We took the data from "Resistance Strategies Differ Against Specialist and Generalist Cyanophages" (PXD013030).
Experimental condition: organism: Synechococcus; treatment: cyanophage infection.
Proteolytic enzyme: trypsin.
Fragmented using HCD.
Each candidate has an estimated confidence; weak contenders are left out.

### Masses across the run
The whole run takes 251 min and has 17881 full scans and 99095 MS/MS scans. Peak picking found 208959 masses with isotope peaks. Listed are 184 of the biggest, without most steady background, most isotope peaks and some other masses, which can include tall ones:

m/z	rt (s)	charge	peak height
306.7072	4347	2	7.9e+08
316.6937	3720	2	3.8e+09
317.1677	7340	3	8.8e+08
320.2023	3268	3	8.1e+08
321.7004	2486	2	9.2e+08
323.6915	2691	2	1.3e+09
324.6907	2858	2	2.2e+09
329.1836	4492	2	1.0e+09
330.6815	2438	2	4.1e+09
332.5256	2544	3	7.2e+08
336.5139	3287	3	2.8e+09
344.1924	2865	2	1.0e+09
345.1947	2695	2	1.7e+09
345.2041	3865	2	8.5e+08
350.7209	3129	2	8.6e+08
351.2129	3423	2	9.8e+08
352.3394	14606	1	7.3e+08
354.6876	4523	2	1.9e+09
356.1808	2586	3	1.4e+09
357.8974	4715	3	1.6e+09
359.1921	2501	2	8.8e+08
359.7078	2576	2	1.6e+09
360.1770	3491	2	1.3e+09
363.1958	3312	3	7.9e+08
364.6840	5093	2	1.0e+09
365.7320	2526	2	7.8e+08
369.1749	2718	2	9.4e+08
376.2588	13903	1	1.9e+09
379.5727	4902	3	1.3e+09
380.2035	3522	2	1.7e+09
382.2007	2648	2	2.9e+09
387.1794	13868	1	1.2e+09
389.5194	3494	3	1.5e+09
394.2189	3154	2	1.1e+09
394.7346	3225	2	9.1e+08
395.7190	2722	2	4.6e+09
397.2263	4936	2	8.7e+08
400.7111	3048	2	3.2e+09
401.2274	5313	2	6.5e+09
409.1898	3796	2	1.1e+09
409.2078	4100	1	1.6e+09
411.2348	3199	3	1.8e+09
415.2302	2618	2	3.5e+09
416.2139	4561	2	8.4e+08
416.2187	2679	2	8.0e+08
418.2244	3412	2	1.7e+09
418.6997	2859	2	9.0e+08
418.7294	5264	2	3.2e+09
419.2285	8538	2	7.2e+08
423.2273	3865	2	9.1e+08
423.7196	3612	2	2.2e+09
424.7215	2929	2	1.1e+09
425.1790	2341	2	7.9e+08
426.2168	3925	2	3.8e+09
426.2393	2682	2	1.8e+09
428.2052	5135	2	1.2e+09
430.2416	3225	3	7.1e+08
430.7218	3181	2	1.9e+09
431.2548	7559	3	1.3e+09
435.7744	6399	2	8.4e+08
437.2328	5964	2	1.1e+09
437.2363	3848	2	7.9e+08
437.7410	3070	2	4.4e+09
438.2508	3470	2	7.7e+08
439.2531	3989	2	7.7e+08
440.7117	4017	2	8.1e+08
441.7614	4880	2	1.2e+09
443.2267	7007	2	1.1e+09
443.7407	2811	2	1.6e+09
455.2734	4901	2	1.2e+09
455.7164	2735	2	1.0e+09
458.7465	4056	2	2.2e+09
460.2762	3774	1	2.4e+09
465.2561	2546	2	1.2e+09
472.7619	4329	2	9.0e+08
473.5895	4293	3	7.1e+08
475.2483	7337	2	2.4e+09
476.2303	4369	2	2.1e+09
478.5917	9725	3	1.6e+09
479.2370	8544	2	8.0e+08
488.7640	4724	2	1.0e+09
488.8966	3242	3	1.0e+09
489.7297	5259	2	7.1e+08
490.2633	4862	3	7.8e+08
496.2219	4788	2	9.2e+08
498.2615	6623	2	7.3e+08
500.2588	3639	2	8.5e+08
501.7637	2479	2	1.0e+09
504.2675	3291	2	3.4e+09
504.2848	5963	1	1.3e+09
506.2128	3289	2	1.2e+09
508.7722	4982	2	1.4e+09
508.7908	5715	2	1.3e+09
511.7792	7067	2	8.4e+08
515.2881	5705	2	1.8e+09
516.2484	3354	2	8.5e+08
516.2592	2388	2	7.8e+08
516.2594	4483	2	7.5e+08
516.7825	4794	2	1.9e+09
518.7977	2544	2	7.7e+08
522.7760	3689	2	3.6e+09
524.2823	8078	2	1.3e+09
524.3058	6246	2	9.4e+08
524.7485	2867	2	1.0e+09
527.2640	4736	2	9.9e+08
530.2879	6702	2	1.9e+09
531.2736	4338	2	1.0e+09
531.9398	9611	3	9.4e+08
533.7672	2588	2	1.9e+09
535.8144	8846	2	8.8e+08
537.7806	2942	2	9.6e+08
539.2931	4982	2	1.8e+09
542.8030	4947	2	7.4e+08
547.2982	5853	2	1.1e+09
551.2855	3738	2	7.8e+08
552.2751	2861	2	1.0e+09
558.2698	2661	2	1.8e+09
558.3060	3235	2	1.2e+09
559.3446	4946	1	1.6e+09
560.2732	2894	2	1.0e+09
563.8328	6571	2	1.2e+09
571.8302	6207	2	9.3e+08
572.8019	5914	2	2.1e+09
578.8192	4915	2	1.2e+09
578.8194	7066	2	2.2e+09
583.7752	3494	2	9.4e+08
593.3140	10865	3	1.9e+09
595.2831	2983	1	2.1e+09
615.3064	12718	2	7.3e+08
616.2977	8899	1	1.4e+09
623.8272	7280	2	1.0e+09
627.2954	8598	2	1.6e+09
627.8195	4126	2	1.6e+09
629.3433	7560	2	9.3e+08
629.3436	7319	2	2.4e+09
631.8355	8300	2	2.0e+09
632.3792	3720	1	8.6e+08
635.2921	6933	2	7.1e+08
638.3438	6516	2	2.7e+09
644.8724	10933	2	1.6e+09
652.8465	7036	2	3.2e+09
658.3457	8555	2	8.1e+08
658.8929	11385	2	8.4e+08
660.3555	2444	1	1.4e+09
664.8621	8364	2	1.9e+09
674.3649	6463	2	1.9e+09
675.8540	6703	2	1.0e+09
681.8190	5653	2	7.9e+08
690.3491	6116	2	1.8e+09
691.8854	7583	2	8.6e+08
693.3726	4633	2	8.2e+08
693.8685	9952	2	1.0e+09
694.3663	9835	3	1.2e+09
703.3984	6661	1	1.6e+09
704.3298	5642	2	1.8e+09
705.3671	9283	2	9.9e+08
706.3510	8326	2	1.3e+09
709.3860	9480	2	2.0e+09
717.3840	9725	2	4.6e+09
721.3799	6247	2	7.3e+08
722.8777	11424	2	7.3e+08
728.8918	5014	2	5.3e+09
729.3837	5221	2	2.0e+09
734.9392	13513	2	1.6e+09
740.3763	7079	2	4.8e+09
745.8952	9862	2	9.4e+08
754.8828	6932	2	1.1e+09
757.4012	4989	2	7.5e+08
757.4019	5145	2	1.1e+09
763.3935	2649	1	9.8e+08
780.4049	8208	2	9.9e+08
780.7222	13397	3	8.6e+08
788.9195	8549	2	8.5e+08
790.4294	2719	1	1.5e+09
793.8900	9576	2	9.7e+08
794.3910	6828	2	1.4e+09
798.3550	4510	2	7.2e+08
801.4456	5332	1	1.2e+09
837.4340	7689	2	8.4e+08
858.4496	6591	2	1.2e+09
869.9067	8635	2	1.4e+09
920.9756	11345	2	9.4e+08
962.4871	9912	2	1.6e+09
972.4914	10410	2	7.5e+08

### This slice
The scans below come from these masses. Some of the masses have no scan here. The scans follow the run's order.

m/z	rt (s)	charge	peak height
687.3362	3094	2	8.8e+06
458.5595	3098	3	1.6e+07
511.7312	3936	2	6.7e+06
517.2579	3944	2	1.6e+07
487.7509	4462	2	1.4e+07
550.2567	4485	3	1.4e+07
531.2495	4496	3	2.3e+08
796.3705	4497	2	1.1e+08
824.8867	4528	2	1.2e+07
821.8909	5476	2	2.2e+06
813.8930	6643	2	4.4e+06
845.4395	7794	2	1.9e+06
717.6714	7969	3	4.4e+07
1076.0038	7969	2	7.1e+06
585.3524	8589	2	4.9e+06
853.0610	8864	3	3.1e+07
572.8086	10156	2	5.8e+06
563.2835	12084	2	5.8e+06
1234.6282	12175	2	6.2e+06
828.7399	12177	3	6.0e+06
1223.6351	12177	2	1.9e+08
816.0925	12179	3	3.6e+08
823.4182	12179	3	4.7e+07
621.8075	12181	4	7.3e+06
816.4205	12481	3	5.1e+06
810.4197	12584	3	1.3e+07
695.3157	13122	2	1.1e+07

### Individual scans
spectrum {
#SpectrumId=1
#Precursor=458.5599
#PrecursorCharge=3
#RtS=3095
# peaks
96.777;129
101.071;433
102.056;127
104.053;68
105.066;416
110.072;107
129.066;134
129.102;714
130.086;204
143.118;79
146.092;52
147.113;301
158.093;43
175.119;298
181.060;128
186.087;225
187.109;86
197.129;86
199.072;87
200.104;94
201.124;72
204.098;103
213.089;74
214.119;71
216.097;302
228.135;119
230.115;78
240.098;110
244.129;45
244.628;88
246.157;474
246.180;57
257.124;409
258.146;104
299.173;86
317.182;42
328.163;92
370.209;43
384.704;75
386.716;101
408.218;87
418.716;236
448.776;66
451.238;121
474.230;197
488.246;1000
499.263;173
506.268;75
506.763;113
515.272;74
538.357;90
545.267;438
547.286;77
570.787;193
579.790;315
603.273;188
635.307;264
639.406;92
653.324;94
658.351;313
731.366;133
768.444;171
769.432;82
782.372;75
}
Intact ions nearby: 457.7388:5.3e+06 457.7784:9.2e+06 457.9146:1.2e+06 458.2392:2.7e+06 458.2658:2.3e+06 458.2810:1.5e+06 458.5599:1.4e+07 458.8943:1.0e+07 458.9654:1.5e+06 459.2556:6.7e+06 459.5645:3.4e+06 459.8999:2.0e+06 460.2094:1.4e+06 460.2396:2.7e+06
Suggested sequence: SQEQGLKDPSER (confidence 0.99)
Fragment ions:
175.119,y1
488.246,y4
244.628,y4^2
603.273,y5
731.366,y6
451.238,y8^2
515.272,y9^2
579.790,y10^2
216.097,b2
158.093,y1-NH3
506.268,y9-H2O^2
570.787,y10-H2O^2
635.307,y11-NH3^2
199.072,b2-NH3
299.173,int QGL
101.071,Imm-Q
102.056,Imm-E

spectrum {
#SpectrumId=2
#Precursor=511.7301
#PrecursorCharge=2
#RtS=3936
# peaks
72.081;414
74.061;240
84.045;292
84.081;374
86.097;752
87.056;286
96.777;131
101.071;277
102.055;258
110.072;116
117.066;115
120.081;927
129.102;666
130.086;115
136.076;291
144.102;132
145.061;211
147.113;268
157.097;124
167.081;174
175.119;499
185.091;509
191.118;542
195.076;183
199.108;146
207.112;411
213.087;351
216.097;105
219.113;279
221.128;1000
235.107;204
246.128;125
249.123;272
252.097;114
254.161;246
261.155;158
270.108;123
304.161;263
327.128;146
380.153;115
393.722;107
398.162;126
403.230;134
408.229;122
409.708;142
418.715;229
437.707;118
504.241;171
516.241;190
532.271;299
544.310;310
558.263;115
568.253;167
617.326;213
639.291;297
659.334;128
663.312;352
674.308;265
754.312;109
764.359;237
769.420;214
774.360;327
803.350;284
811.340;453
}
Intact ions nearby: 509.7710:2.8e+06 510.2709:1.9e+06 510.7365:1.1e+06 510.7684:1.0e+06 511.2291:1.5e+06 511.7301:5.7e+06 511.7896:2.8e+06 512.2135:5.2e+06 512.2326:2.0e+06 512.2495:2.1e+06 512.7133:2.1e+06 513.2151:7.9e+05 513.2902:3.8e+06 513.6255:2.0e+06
Suggested sequence: SGNTMEIDR (confidence 0.90)
Fragment ions:
175.119,y1
403.230,y3
532.271,y4
663.312,y5
764.359,y6
145.061,b2
117.066,a2
74.061,Imm-T
84.045,Imm-E-H2O
86.097,Imm-L/I
87.056,Imm-N
102.055,Imm-E

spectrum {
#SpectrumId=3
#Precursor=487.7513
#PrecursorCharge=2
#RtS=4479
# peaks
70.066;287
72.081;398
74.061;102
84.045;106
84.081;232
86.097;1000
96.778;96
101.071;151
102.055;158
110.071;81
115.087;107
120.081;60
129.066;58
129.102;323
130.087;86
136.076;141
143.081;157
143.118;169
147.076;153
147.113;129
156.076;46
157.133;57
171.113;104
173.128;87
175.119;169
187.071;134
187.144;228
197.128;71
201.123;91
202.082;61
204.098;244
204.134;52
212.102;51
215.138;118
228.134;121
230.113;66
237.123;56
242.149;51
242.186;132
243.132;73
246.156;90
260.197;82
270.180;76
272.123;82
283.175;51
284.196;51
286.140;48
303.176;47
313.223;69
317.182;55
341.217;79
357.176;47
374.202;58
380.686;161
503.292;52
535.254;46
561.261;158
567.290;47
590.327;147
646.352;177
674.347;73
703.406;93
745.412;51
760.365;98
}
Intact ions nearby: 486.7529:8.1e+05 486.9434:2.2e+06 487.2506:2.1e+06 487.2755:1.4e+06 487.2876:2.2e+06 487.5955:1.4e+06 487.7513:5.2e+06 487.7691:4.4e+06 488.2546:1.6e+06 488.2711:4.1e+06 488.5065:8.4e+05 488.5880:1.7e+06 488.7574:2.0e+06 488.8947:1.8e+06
Suggested sequence: EGLIEEQR isolated at M+1 (confidence 0.75)
Fragment ions:
175.119,y1
303.176,y2
561.261,y4
674.347,y5
187.071,b2
102.055,a1
284.196,int GLI
84.045,Imm-E-H2O
86.097,Imm-L/I
101.071,Imm-Q

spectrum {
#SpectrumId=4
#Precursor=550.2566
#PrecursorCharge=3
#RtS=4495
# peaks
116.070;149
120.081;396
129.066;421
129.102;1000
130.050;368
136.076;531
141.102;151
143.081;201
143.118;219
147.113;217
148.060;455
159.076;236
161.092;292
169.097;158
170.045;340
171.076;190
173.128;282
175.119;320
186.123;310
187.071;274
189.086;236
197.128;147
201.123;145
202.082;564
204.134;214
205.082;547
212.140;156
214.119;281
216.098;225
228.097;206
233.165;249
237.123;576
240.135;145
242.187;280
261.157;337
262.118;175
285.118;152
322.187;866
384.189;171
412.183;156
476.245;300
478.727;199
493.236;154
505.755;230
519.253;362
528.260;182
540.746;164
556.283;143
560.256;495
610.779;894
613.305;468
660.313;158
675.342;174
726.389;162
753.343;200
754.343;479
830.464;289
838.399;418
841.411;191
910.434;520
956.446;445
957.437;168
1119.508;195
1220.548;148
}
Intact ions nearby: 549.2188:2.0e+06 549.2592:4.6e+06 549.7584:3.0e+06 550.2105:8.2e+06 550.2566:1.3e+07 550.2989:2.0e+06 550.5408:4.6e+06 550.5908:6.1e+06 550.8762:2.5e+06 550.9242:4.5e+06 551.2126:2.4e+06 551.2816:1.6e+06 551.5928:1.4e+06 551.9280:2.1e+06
Suggested sequence: GASNVTYDDIH(cam)NTGK (confidence 0.35); else GASNVTYDDIHNTGK(cam) (confidence 0.05)
Fragment ions for the leading candidate:
147.113,y1
204.134,y2
613.305,y5
726.389,y6
841.411,y7
956.446,y8
478.727,y8^2
1119.508,y9
560.256,y9^2
1220.548,y10
610.779,y10^2
660.313,y11^2
129.066,b2
216.098,b3
129.102,y1-H2O
186.123,y2-H2O
412.183,b5-NH3
136.076,Imm-Y

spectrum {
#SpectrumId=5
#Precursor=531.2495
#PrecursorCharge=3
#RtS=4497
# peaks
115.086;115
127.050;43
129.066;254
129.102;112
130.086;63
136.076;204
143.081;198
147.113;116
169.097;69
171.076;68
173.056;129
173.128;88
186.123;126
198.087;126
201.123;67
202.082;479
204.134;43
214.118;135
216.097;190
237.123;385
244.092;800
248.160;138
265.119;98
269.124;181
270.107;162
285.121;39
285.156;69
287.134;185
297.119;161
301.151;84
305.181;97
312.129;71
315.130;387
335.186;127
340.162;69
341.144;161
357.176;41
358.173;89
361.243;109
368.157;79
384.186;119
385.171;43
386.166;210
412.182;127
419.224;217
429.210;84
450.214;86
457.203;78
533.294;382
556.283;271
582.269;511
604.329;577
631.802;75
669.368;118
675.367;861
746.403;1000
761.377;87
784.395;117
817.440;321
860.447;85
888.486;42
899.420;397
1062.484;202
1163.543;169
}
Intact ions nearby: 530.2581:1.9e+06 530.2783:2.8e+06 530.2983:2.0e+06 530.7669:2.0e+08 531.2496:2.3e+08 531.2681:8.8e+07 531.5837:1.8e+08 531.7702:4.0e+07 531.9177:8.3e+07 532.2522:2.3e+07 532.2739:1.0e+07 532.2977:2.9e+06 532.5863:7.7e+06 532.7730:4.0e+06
Suggested sequence: GASNVTYDDIHNTGK (confidence 0.99)
Fragment ions:
147.113,y1
204.134,y2
305.181,y3
419.224,y4
556.283,y5
669.368,y6
335.186,y6^2
784.395,y7
899.420,y8
450.214,y8^2
1062.484,y9
582.269,y10^2
631.802,y11^2
129.066,b2
216.097,b3
429.210,b5
129.102,y1-H2O
130.086,y1-NH3
186.123,y2-H2O
384.186,y7-NH3^2
198.087,b3-H2O
312.129,b4-H2O
412.182,b5-NH3
301.151,int SNV
136.076,Imm-Y

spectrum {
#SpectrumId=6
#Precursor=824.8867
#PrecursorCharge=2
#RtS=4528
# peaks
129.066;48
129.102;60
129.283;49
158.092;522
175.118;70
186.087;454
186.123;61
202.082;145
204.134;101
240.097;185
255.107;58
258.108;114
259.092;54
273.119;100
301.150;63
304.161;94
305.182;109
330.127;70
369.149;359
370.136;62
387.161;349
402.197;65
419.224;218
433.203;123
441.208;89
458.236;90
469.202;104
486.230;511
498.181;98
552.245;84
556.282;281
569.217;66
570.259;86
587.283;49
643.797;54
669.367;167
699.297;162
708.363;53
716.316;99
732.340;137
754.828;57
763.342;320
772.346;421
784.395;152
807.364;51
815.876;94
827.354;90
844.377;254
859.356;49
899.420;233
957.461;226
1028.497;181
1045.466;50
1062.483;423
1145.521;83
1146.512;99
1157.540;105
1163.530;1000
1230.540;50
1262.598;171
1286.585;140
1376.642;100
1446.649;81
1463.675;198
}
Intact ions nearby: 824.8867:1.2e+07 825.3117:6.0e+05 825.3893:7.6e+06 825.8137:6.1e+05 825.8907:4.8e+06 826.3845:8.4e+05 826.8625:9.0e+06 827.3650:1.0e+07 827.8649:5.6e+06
Suggested sequence: (cam)-GASNVTYDDIHNTGK (confidence 0.35)
Fragment ions:
204.134,y2
305.182,y3
419.224,y4
556.282,y5
669.367,y6
784.395,y7
899.420,y8
1062.483,y9
1163.530,y10
1262.598,y11
1376.642,y12
1463.675,y13
732.340,y13^2
186.087,b2
273.119,b3
387.161,b4
486.230,b5
587.283,b6
1230.540,b11
129.102,y1-H2O
186.123,y2-H2O
402.197,y4-NH3
441.208,y8-H2O^2
1045.466,y9-NH3
1145.521,y10-H2O
1146.512,y10-NH3
1446.649,y13-NH3
255.107,b3-H2O
369.149,b4-H2O
370.136,b4-NH3
469.202,b5-NH3
158.092,a2
458.236,a5
815.876,precursor-H2O^2
202.082,int SN
301.150,int SNV

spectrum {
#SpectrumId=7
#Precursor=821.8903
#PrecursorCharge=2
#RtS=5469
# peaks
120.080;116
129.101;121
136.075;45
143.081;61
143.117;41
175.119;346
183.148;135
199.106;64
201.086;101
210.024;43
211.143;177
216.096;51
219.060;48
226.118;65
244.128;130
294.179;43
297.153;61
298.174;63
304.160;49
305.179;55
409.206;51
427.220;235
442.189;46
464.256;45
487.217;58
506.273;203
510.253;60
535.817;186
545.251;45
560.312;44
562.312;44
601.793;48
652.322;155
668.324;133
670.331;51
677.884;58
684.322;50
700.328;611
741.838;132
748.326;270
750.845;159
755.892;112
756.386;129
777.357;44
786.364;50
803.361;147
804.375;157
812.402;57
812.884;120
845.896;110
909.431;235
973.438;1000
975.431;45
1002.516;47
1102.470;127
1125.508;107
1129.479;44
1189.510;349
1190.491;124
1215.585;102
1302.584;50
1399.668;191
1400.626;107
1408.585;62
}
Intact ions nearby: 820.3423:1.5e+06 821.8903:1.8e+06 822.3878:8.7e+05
Suggested sequence: AATPLSEPQPM(ox)AEER (confidence 0.95); else AATPLSEPQP(ox)MAEER (confidence 0.05)
Fragment ions for the leading candidate:
175.119,y1
304.160,y2
748.326,y6
973.438,y8
487.217,y8^2
1102.470,y9
1189.510,y10
1302.584,y11
1399.668,y12
700.328,y12^2
750.845,y13^2
786.364,y14^2
143.081,b2
244.128,b3
670.331,b7
684.322,y6-CH4SO
1125.508,y10-CH4SO
668.324,y12-CH4SO^2
741.838,y13-H2O^2
777.357,y14-H2O^2
226.118,b3-H2O
652.322,b7-H2O
812.884,precursor-H2O^2
183.148,int PL-CO
199.106,int TP
201.086,int AE
211.143,int PL
298.174,int PLS
442.189,int SEPQ

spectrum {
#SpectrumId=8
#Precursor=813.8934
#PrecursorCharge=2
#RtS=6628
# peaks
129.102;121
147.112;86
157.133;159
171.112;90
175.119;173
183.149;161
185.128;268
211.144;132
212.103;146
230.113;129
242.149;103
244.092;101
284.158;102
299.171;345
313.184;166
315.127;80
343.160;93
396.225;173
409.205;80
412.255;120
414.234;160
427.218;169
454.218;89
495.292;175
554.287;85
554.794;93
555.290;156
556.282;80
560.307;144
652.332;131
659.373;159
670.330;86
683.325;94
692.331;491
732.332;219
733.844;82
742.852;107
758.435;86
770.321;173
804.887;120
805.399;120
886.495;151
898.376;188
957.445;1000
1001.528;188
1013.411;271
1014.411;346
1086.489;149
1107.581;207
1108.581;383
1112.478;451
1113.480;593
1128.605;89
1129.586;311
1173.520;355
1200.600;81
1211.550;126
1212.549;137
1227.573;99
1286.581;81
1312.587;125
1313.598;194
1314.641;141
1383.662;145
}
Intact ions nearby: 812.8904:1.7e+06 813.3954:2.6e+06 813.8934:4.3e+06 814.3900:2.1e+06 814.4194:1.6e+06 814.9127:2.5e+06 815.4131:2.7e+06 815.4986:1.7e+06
Relative to scan 7, the neutral mass is about 15.99 Da lighter. Recurring here: scan 7's b7 and y1. Shifted by that mass: that scan's y6 to 732.332, y8 to 957.445, y9 to 1086.489, y10 to 1173.520, y12 to 1383.662.
Suggested sequence: AATPLSEPQPMAEER (confidence 0.99)
Fragment ions:
175.119,y1
732.332,y6
957.445,y8
1086.489,y9
1173.520,y10
1383.662,y12
692.331,y12^2
742.852,y13^2
670.330,b7
683.325,y12-H2O^2
733.844,y13-H2O^2
652.332,b7-H2O
804.887,precursor-H2O^2
427.218,int PLSE

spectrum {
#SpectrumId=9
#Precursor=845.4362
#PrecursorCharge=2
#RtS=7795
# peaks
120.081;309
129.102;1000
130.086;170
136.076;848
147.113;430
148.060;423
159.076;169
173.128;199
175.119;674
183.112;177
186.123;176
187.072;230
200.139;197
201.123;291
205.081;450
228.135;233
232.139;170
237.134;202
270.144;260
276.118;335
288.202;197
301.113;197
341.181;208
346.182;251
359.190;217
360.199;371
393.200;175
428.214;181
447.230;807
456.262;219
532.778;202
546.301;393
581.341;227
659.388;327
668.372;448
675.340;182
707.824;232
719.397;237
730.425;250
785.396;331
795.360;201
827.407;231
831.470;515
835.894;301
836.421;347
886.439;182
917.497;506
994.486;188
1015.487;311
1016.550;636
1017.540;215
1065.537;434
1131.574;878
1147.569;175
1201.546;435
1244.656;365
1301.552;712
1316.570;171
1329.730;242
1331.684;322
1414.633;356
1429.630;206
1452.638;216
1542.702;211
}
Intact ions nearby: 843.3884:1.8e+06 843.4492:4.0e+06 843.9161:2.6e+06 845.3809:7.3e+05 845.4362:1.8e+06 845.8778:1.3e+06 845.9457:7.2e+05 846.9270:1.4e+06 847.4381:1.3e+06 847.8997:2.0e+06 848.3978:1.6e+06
Suggested sequence: LSSASLDGQTALVTGGGR (confidence 0.90)
Fragment ions:
175.119,y1
232.139,y2
346.182,y4
447.230,y5
546.301,y6
659.388,y7
730.425,y8
831.470,y9
1016.550,y11
1131.574,y12
1244.656,y13
1331.684,y14
201.123,b2
359.190,b4
183.112,b2-H2O
270.144,b3-H2O
341.181,b4-H2O
428.214,b5-H2O
173.128,a2
836.421,precursor-H2O^2
301.113,int DGQ

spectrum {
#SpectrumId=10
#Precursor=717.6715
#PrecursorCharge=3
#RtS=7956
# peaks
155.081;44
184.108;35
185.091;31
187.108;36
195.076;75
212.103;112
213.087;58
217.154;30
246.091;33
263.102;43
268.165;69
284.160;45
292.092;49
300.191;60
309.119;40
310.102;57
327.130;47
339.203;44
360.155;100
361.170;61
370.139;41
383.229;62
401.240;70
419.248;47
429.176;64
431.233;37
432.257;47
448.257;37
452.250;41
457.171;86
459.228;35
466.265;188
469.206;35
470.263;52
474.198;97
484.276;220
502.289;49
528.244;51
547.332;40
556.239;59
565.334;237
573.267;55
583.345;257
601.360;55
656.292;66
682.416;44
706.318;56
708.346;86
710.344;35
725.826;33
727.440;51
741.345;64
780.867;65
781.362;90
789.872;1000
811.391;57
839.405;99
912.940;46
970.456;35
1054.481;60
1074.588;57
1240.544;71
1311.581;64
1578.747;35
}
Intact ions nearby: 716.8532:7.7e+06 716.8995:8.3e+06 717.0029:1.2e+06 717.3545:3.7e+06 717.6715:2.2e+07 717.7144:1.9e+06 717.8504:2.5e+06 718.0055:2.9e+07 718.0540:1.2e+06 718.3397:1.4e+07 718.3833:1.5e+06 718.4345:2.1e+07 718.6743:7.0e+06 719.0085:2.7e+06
Suggested sequence: NPDFVPGIAGENETYDREK (confidence 0.99)
Fragment ions:
432.257,y3
710.344,y5
811.391,y6
1054.481,y8
1240.544,y10
1311.581,y11
656.292,y11^2
741.345,y13^2
1578.747,y14
789.872,y14^2
839.405,y15^2
912.940,y16^2
970.456,y17^2
212.103,b2
327.130,b3
474.198,b4
573.267,b5
780.867,y14-H2O^2
781.362,y14-NH3^2
195.076,b2-NH3
309.119,b3-H2O
310.102,b3-NH3
457.171,b4-NH3
556.239,b5-NH3
184.108,a2
155.081,int PG
185.091,int PD-CO
213.087,int PD
263.102,int DF
268.165,int PGI
339.203,int PGIA
360.155,int PDF

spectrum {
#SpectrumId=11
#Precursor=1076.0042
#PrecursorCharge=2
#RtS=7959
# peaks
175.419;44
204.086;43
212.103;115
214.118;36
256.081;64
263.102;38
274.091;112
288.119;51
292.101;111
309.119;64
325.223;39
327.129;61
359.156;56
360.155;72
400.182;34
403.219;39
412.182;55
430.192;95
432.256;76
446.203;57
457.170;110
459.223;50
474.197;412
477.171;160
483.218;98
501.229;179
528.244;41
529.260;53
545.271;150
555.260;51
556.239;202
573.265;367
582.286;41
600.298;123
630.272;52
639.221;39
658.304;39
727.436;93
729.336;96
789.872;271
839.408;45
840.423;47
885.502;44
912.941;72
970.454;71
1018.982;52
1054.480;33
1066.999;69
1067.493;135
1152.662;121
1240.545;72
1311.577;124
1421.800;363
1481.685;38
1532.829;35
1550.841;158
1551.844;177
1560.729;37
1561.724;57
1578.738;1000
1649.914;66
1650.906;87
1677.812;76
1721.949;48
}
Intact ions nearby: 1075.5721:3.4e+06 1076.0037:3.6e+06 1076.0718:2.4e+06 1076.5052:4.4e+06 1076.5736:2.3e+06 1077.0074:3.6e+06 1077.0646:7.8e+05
Same neutral mass as scan 10, at another charge and at about the same time. Shared peaks include that scan's y8, y10, y11, y14, y14^2, y15^2, y16^2 and y17^2.
Suggested sequence: NPDFVPGIAGENETYDREK (confidence 0.99)
Fragment ions:
432.256,y3
1054.480,y8
1240.545,y10
1311.577,y11
1481.685,y13
1578.738,y14
789.872,y14^2
1677.812,y15
839.408,y15^2
912.941,y16^2
970.454,y17^2
1018.982,y18^2
212.103,b2
327.129,b3
474.197,b4
573.265,b5
840.423,b8
1560.729,y14-H2O
1561.724,y14-NH3
309.119,b3-H2O
457.170,b4-NH3
555.260,b5-H2O
556.239,b5-NH3
446.203,a4
545.271,a5
1066.999,precursor-H2O^2
1067.493,precursor-NH3^2
263.102,int DF
360.155,int PDF
459.223,int PDFV

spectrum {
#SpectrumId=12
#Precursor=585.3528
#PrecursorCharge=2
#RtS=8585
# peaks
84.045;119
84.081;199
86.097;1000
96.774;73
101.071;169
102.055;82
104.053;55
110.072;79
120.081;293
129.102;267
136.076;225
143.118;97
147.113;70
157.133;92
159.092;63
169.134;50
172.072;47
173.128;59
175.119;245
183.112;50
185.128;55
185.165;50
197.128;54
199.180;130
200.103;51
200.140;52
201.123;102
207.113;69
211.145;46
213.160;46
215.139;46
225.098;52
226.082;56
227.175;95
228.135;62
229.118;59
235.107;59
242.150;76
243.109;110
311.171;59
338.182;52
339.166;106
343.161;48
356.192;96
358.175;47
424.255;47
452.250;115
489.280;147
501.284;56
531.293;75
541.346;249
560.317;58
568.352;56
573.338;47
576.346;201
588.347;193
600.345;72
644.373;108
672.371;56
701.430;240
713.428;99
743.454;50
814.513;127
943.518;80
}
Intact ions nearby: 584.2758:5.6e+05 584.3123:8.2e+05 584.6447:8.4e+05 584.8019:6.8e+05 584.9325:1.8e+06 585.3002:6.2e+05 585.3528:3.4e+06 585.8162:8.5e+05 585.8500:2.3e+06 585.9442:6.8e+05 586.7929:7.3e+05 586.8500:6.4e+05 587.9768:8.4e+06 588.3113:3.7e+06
Suggested sequence: QNLLLVTAAAR (confidence 0.99)
Fragment ions:
175.119,y1
489.280,y5
588.347,y6
701.430,y7
814.513,y8
243.109,b2
356.192,b3
225.098,b2-H2O
226.082,b2-NH3
338.182,b3-H2O
339.166,b3-NH3
452.250,b4-NH3
101.071,a1
576.346,precursor-H2O^2
173.128,int VT-CO
183.112,int VT-H2O
185.165,int LV-CO
199.180,int LL-CO
200.140,int NL-CO
201.123,int VT
213.160,int LV
227.175,int LL
228.135,int NL
84.045,Imm-Q-NH3
86.097,Imm-L/I

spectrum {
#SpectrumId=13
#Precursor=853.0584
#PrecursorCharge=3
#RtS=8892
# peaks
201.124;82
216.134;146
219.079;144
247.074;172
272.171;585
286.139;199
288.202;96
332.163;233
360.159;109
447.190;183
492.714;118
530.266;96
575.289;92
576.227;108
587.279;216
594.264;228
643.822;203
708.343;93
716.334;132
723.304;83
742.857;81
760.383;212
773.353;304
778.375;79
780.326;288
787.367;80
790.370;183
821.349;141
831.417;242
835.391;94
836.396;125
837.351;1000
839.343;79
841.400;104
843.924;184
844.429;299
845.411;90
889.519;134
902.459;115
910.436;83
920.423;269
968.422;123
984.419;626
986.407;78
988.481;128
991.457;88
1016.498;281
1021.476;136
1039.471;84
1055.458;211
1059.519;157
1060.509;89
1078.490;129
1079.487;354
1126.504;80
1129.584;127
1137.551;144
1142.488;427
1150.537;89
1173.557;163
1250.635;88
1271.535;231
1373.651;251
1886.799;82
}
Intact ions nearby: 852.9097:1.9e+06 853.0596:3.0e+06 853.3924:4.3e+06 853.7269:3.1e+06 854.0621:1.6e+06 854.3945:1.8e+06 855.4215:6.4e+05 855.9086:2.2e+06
Suggested sequence: MDLSKPSTQANLESAFGGESM(ox)ANR (confidence 0.99)
Fragment ions:
594.264,y5
723.304,y6
780.326,y7
837.351,y8
984.419,y9
492.714,y9^2
1055.458,y10
1142.488,y11
1271.535,y12
247.074,b2
360.159,b3
447.190,b4
575.289,b5
988.481,b9
1059.519,b10
530.266,b10^2
1173.557,b11
587.279,b11^2
643.822,b12^2
708.343,b13^2
787.367,b15^2
716.334,y7-CH4SO
773.353,y8-CH4SO
920.423,y9-CH4SO
991.457,y10-CH4SO
1078.490,y11-CH4SO
742.857,b14-H2O^2
778.375,b15-H2O^2
1126.504,b22-NH3^2
219.079,a2
332.163,a3
201.124,int LS
216.134,int SK
286.139,int PST

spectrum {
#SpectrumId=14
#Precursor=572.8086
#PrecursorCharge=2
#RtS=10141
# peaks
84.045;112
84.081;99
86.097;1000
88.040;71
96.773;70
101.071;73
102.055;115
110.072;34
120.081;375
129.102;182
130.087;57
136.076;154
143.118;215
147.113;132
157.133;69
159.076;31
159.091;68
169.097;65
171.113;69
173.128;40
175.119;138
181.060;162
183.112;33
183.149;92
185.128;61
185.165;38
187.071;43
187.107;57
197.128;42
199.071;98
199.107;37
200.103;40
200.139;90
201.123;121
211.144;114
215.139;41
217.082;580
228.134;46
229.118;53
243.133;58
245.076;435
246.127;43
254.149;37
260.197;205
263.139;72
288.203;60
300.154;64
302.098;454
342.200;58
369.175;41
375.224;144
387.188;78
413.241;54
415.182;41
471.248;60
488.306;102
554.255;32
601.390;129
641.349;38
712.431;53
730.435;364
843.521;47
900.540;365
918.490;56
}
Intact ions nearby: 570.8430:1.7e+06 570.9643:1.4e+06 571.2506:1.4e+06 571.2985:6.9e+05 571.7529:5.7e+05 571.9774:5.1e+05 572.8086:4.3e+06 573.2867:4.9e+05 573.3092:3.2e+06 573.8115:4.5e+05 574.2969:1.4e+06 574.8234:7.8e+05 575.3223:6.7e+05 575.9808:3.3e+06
Suggested sequence: DEGIELIDLK (confidence 0.99)
Fragment ions:
147.113,y1
260.197,y2
375.224,y3
488.306,y4
601.390,y5
730.435,y6
843.521,y7
900.540,y8
245.076,b2
302.098,b3
415.182,b4
129.102,y1-H2O
130.087,y1-NH3
88.040,a1
217.082,a2
387.188,a4
143.118,int GI-CO
159.076,int EG-CO
171.113,int GI
187.071,int EG
201.123,int ID-CO
215.139,int IE-CO
229.118,int ID
243.133,int IE
300.154,int EGI
342.200,int LID
413.241,int GIEL
471.248,int ELID
84.045,Imm-E-H2O
84.081,Imm-K-NH3
86.097,Imm-L/I
102.055,Imm-E

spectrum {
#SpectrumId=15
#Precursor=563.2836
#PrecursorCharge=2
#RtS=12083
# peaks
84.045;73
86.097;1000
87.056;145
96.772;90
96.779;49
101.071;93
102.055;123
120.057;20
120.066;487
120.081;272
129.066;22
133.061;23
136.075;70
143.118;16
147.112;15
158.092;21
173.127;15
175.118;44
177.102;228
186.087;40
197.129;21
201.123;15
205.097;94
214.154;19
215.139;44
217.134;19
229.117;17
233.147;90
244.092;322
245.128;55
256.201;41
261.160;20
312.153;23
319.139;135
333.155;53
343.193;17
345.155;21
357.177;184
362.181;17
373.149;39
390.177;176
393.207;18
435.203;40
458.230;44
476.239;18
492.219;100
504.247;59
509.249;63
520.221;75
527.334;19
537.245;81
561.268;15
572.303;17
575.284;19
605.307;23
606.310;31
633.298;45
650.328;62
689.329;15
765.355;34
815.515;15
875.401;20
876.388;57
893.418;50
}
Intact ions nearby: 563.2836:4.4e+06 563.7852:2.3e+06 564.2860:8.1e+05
Suggested sequence: GFNAFIDQIT (confidence 0.99)
Fragment ions:
120.066,y1
233.147,y2
476.239,y4
205.097,b2
319.139,b3
390.177,b4
537.245,b5
650.328,b6
765.355,b7
893.418,b8
102.055,y1-H2O
215.139,y2-H2O
343.193,y3-H2O
458.230,y4-H2O
373.149,b4-NH3
520.221,b5-NH3
633.298,b6-NH3
875.401,b8-H2O
876.388,b8-NH3
177.102,a2
362.181,a4
509.249,a5
158.092,int NA-CO
186.087,int NA
201.123,int ID-CO
229.117,int ID
244.092,int DQ
261.160,int FI
333.155,int FNA
357.177,int IDQ
504.247,int FIDQ
84.045,Imm-Q-NH3
86.097,Imm-L/I
87.056,Imm-N
101.071,Imm-Q
120.081,Imm-F

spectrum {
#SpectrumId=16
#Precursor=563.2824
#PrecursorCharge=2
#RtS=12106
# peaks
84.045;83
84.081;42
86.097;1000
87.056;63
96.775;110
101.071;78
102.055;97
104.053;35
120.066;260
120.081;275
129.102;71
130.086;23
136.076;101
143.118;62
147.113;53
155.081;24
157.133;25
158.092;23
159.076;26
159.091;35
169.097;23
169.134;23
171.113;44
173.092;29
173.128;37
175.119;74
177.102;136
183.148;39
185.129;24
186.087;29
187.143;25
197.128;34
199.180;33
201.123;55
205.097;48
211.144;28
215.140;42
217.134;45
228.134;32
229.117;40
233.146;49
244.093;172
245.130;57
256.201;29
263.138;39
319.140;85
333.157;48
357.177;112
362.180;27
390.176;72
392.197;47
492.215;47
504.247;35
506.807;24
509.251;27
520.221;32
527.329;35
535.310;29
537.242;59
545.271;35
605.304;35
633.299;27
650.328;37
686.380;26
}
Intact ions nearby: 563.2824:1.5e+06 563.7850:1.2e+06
Same precursor as scan 15 and at about the same time. Shared peaks include that scan's b2, b3, b4, b5, b6, y1 and y2.
Suggested sequence: GFNAFIDQIT (confidence 0.99)
Fragment ions:
120.066,y1
233.146,y2
205.097,b2
319.140,b3
390.176,b4
537.242,b5
650.328,b6
102.055,y1-H2O
215.140,y2-H2O
520.221,b5-NH3
633.299,b6-NH3
177.102,a2
362.180,a4
509.251,a5
158.092,int NA-CO
186.087,int NA
201.123,int ID-CO
229.117,int ID
244.093,int DQ
333.157,int FNA
357.177,int IDQ
504.247,int FIDQ
84.045,Imm-Q-NH3
86.097,Imm-L/I
87.056,Imm-N
101.071,Imm-Q
120.081,Imm-F

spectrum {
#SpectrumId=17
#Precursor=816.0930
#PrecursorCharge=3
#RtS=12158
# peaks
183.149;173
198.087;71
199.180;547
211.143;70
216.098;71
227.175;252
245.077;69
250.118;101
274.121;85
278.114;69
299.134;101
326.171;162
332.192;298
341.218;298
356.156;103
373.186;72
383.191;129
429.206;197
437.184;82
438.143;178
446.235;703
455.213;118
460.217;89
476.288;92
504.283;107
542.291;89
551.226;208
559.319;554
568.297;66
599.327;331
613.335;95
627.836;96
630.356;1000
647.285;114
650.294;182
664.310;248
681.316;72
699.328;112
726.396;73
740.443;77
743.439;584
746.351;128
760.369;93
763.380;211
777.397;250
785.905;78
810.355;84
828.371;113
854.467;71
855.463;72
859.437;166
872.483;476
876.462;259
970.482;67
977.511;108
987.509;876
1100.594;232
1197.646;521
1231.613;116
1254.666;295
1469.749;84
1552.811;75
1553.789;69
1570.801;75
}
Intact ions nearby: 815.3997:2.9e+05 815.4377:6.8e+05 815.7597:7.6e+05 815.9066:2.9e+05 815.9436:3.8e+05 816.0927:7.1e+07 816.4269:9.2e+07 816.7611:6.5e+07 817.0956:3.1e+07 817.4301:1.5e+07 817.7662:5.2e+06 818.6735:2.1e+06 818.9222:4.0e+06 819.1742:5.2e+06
Suggested sequence: LINYC(cam)LVTGGTGPLDELAINGQK (confidence 0.99)
Fragment ions:
332.192,y3
446.235,y4
559.319,y5
630.356,y6
743.439,y7
872.483,y8
987.509,y9
1100.594,y10
1197.646,y11
599.327,y11^2
1254.666,y12
627.836,y12^2
1469.749,y15
1570.801,y16
785.905,y16^2
227.175,b2
341.218,b3
504.283,b4
664.310,b5
777.397,b6
876.462,b7
977.511,b8
429.206,y4-NH3
542.291,y5-NH3
613.335,y6-NH3
854.467,y8-H2O
855.463,y8-NH3
970.482,y9-NH3
1553.789,y16-NH3
647.285,b5-NH3
760.369,b6-NH3
859.437,b7-NH3
1231.613,b12-H2O
199.180,a2
476.288,a4
183.149,int PL-CO
198.087,int TGG-H2O
211.143,int PL
216.098,int TGG
245.077,int DE
250.118,int NY-CO
274.121,int C(cam)L
278.114,int NY
326.171,int PLD
383.191,int GPLD
437.184,int YC(cam)L
438.143,int NYC(cam)
455.213,int PLDE
551.226,int INYC(cam)
568.297,int PLDEL

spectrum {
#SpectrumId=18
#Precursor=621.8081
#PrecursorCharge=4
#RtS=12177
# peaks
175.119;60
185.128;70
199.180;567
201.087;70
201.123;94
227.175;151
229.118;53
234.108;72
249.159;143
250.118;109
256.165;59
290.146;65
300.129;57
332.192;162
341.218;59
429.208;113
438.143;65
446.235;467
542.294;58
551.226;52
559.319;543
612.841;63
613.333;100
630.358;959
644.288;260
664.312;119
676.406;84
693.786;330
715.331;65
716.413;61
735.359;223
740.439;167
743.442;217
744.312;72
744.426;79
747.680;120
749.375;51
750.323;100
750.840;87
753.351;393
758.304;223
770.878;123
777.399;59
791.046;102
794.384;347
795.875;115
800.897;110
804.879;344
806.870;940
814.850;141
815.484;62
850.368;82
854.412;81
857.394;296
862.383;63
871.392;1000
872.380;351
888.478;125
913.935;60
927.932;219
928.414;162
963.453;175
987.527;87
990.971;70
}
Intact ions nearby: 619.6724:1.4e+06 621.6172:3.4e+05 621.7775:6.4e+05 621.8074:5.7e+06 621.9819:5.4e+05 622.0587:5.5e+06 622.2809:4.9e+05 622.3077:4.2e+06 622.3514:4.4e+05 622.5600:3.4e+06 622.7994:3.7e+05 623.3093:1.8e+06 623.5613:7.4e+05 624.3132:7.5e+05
Compared with scan 17, the neutral mass is about 37.95 Da heavier. Shared peaks include that scan's b3, b5, b6, y3, y4, y5, y6 and y7. Shifted by that mass, divided by the ion's charge: scan 17's y16^2 to 804.879.
Suggested sequence: LINYC(cam)LVTGGTGPLDELAINGQK + a calcium ion in place of two protons (+37.947 Da) (site open) (confidence 0.90)
Fragment ions:
332.192,y3
446.235,y4
559.319,y5
630.358,y6
743.442,y7
804.879,y16^2
854.412,y17^2
990.971,y19^2
227.175,b2
341.218,b3
664.312,b5
777.399,b6
429.208,y4-NH3
542.294,y5-NH3
613.333,y6-NH3
795.875,y16-H2O^2
199.180,a2
300.129,int NGQ
438.143,int NYC(cam)
551.226,int INYC(cam)

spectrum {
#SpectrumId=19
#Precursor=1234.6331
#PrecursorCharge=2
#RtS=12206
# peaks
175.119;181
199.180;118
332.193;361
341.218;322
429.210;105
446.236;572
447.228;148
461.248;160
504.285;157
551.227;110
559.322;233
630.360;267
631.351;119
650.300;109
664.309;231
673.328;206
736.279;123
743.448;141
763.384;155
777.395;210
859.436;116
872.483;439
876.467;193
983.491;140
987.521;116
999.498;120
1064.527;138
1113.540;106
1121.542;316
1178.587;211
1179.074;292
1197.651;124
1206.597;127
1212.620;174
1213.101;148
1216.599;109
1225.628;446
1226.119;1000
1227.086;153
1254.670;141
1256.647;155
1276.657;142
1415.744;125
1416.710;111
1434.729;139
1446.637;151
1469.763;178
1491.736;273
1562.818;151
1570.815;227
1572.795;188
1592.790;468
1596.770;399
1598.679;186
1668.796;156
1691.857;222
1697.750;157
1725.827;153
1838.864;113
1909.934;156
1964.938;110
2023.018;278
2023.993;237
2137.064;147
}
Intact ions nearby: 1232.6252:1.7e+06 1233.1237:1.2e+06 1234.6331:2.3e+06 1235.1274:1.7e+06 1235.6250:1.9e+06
Suggested sequence: unknown

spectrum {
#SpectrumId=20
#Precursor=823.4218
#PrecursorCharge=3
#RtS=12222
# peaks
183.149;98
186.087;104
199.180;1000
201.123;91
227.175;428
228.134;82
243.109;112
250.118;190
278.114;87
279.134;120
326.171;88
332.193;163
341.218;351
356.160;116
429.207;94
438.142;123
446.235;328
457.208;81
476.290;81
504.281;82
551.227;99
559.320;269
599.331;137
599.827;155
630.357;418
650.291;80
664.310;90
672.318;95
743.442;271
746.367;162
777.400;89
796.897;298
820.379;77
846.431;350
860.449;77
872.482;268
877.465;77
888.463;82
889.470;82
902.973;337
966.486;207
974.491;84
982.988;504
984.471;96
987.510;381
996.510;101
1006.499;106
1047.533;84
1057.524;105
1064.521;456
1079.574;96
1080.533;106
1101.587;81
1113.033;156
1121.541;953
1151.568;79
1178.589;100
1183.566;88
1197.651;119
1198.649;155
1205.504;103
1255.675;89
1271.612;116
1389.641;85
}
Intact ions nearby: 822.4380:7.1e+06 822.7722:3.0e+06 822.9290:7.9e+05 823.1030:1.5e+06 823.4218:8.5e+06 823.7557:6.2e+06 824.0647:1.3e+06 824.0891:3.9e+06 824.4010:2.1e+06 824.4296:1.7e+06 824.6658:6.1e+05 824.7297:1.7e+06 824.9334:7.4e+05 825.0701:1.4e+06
Suggested sequence: none found

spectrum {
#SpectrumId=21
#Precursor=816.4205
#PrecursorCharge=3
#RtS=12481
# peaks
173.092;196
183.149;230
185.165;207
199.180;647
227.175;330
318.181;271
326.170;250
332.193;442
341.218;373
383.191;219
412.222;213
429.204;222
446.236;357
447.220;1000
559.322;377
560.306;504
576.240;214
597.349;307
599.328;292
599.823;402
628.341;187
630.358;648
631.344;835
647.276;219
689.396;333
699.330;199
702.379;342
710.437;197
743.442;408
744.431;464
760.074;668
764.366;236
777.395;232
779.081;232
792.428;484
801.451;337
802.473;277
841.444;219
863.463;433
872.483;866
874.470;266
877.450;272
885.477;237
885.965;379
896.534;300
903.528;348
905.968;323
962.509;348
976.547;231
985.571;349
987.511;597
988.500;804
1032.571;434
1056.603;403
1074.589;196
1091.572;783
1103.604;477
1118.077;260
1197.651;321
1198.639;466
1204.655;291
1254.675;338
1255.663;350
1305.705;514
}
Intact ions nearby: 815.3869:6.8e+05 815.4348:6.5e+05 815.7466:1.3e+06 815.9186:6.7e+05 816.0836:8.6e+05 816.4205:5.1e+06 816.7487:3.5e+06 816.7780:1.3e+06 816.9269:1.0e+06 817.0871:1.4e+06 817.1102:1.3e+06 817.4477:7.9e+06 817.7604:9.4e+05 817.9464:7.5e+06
Suggested sequence: unidentified

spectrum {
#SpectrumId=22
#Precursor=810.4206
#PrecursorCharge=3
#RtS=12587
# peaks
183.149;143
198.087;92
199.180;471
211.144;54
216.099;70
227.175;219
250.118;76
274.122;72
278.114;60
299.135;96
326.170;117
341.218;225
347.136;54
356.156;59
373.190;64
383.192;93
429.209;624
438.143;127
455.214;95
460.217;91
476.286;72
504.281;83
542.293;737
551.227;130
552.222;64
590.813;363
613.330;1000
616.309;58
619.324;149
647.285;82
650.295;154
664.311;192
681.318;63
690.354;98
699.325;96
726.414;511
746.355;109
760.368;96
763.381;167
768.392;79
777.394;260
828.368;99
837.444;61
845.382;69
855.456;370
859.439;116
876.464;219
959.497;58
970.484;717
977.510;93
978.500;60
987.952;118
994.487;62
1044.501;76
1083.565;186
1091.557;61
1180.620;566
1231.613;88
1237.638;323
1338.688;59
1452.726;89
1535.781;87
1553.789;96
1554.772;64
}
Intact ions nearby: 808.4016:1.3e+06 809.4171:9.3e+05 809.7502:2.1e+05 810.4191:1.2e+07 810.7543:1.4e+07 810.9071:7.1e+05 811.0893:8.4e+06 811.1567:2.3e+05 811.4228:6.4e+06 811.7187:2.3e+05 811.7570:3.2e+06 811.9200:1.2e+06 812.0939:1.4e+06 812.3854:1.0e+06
Compared with scan 17, this peptide measures about 17.02 Da lighter. The peaks in common include scan 17's b2, b3, b4, b5, b6, b7 and b8. Shifted by that mass: that scan's y4 to 429.209, y5 to 542.293, y6 to 613.330, y7 to 726.414, y8 to 855.456.
Suggested sequence: LINYC(cam)LVTGGTGPLDELAIN(-nh3)GQK (confidence 0.55); else LINYC(cam)LVTGGTGPLDELAINGQ(-nh3)K (confidence 0.15)
Fragment ions for the leading candidate:
429.209,y4
542.293,y5
613.330,y6
726.414,y7
855.456,y8
970.484,y9
1083.565,y10
1180.620,y11
590.813,y11^2
1237.638,y12
619.324,y12^2
1338.688,y13
1452.726,y15
1553.789,y16
227.175,b2
341.218,b3
504.281,b4
664.311,b5
777.394,b6
876.464,b7
977.510,b8
1091.557,b10
837.444,y8-H2O
1535.781,y16-H2O
768.392,y16-H2O^2
647.285,b5-NH3
760.368,b6-NH3
859.439,b7-NH3
959.497,b8-H2O
1231.613,b12-H2O
199.180,a2
476.286,a4
183.149,int PL-CO
198.087,int TGG-H2O
211.144,int PL
216.099,int TGG
250.118,int NY-CO
274.122,int C(cam)L
278.114,int NY
326.170,int PLD
373.190,int C(cam)LV
383.192,int GPLD
438.143,int NYC(cam)
455.214,int PLDE
551.227,int INYC(cam)

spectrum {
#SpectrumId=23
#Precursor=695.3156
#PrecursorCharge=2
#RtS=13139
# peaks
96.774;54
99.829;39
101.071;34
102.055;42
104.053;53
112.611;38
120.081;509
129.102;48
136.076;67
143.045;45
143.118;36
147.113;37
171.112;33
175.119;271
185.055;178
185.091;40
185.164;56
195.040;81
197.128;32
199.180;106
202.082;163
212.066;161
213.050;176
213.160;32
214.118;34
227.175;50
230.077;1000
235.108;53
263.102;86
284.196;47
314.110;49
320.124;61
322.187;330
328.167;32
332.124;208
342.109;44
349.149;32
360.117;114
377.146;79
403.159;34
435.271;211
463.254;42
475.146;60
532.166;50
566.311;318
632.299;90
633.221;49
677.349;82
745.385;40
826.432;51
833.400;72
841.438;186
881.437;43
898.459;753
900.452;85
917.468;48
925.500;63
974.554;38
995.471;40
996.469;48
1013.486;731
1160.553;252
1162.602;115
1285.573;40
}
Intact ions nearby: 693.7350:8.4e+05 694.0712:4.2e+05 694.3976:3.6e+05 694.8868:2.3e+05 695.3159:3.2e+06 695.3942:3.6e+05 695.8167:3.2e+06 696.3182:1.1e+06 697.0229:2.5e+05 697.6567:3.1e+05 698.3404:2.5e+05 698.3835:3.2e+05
Suggested sequence: DNFDGFQMLFR (confidence 0.99)
Fragment ions:
175.119,y1
322.187,y2
435.271,y3
566.311,y4
841.438,y6
898.459,y7
1013.486,y8
1160.553,y9
230.077,b2
377.146,b3
677.349,y5-NH3
881.437,y7-NH3
995.471,y8-H2O
212.066,b2-H2O
213.050,b2-NH3
360.117,b3-NH3
475.146,b4-NH3
532.166,b5-NH3
202.082,a2
349.149,a3
235.108,int FD-CO
263.102,int FD
320.124,int FDG
101.071,Imm-Q
104.053,Imm-M
120.081,Imm-F
996.469,y8-H2O+i

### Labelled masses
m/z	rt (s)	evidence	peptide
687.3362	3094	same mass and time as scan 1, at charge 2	SQEQGLKDPSER
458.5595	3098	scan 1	SQEQGLKDPSER
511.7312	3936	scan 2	SGNTMEIDR
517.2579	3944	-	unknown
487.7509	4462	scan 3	EGLIEEQR isolated at M+1 (uncertain)
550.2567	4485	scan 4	GASNVTYDDIH(cam)NTGK (only a guess)
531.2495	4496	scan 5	GASNVTYDDIHNTGK
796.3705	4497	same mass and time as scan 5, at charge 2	GASNVTYDDIHNTGK
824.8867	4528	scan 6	(cam)-GASNVTYDDIHNTGK (only a guess)
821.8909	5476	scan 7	AATPLSEPQPM(ox)AEER (site uncertain)
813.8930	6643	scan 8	AATPLSEPQPMAEER
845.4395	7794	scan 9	LSSASLDGQTALVTGGGR
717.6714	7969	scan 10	NPDFVPGIAGENETYDREK
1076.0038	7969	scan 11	NPDFVPGIAGENETYDREK
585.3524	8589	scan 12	QNLLLVTAAAR
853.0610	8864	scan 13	MDLSKPSTQANLESAFGGESM(ox)ANR
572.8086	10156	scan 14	DEGIELIDLK
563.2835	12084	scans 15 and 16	GFNAFIDQIT
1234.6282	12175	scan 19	unknown
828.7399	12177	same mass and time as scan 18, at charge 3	LINYC(cam)LVTGGTGPLDELAINGQK with a calcium ion in place of two protons (+37.947 Da); the site is not settled
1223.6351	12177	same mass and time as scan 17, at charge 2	LINYC(cam)LVTGGTGPLDELAINGQK
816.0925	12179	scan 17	LINYC(cam)LVTGGTGPLDELAINGQK
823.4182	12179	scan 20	unknown
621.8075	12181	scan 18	LINYC(cam)LVTGGTGPLDELAINGQK and a calcium ion in place of two protons (+37.947 Da), position not fixed by the fragments
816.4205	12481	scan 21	unknown
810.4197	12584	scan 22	LINYC(cam)LVTGGTGPLDELAIN(-nh3)GQK (uncertain)
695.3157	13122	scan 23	DNFDGFQMLFR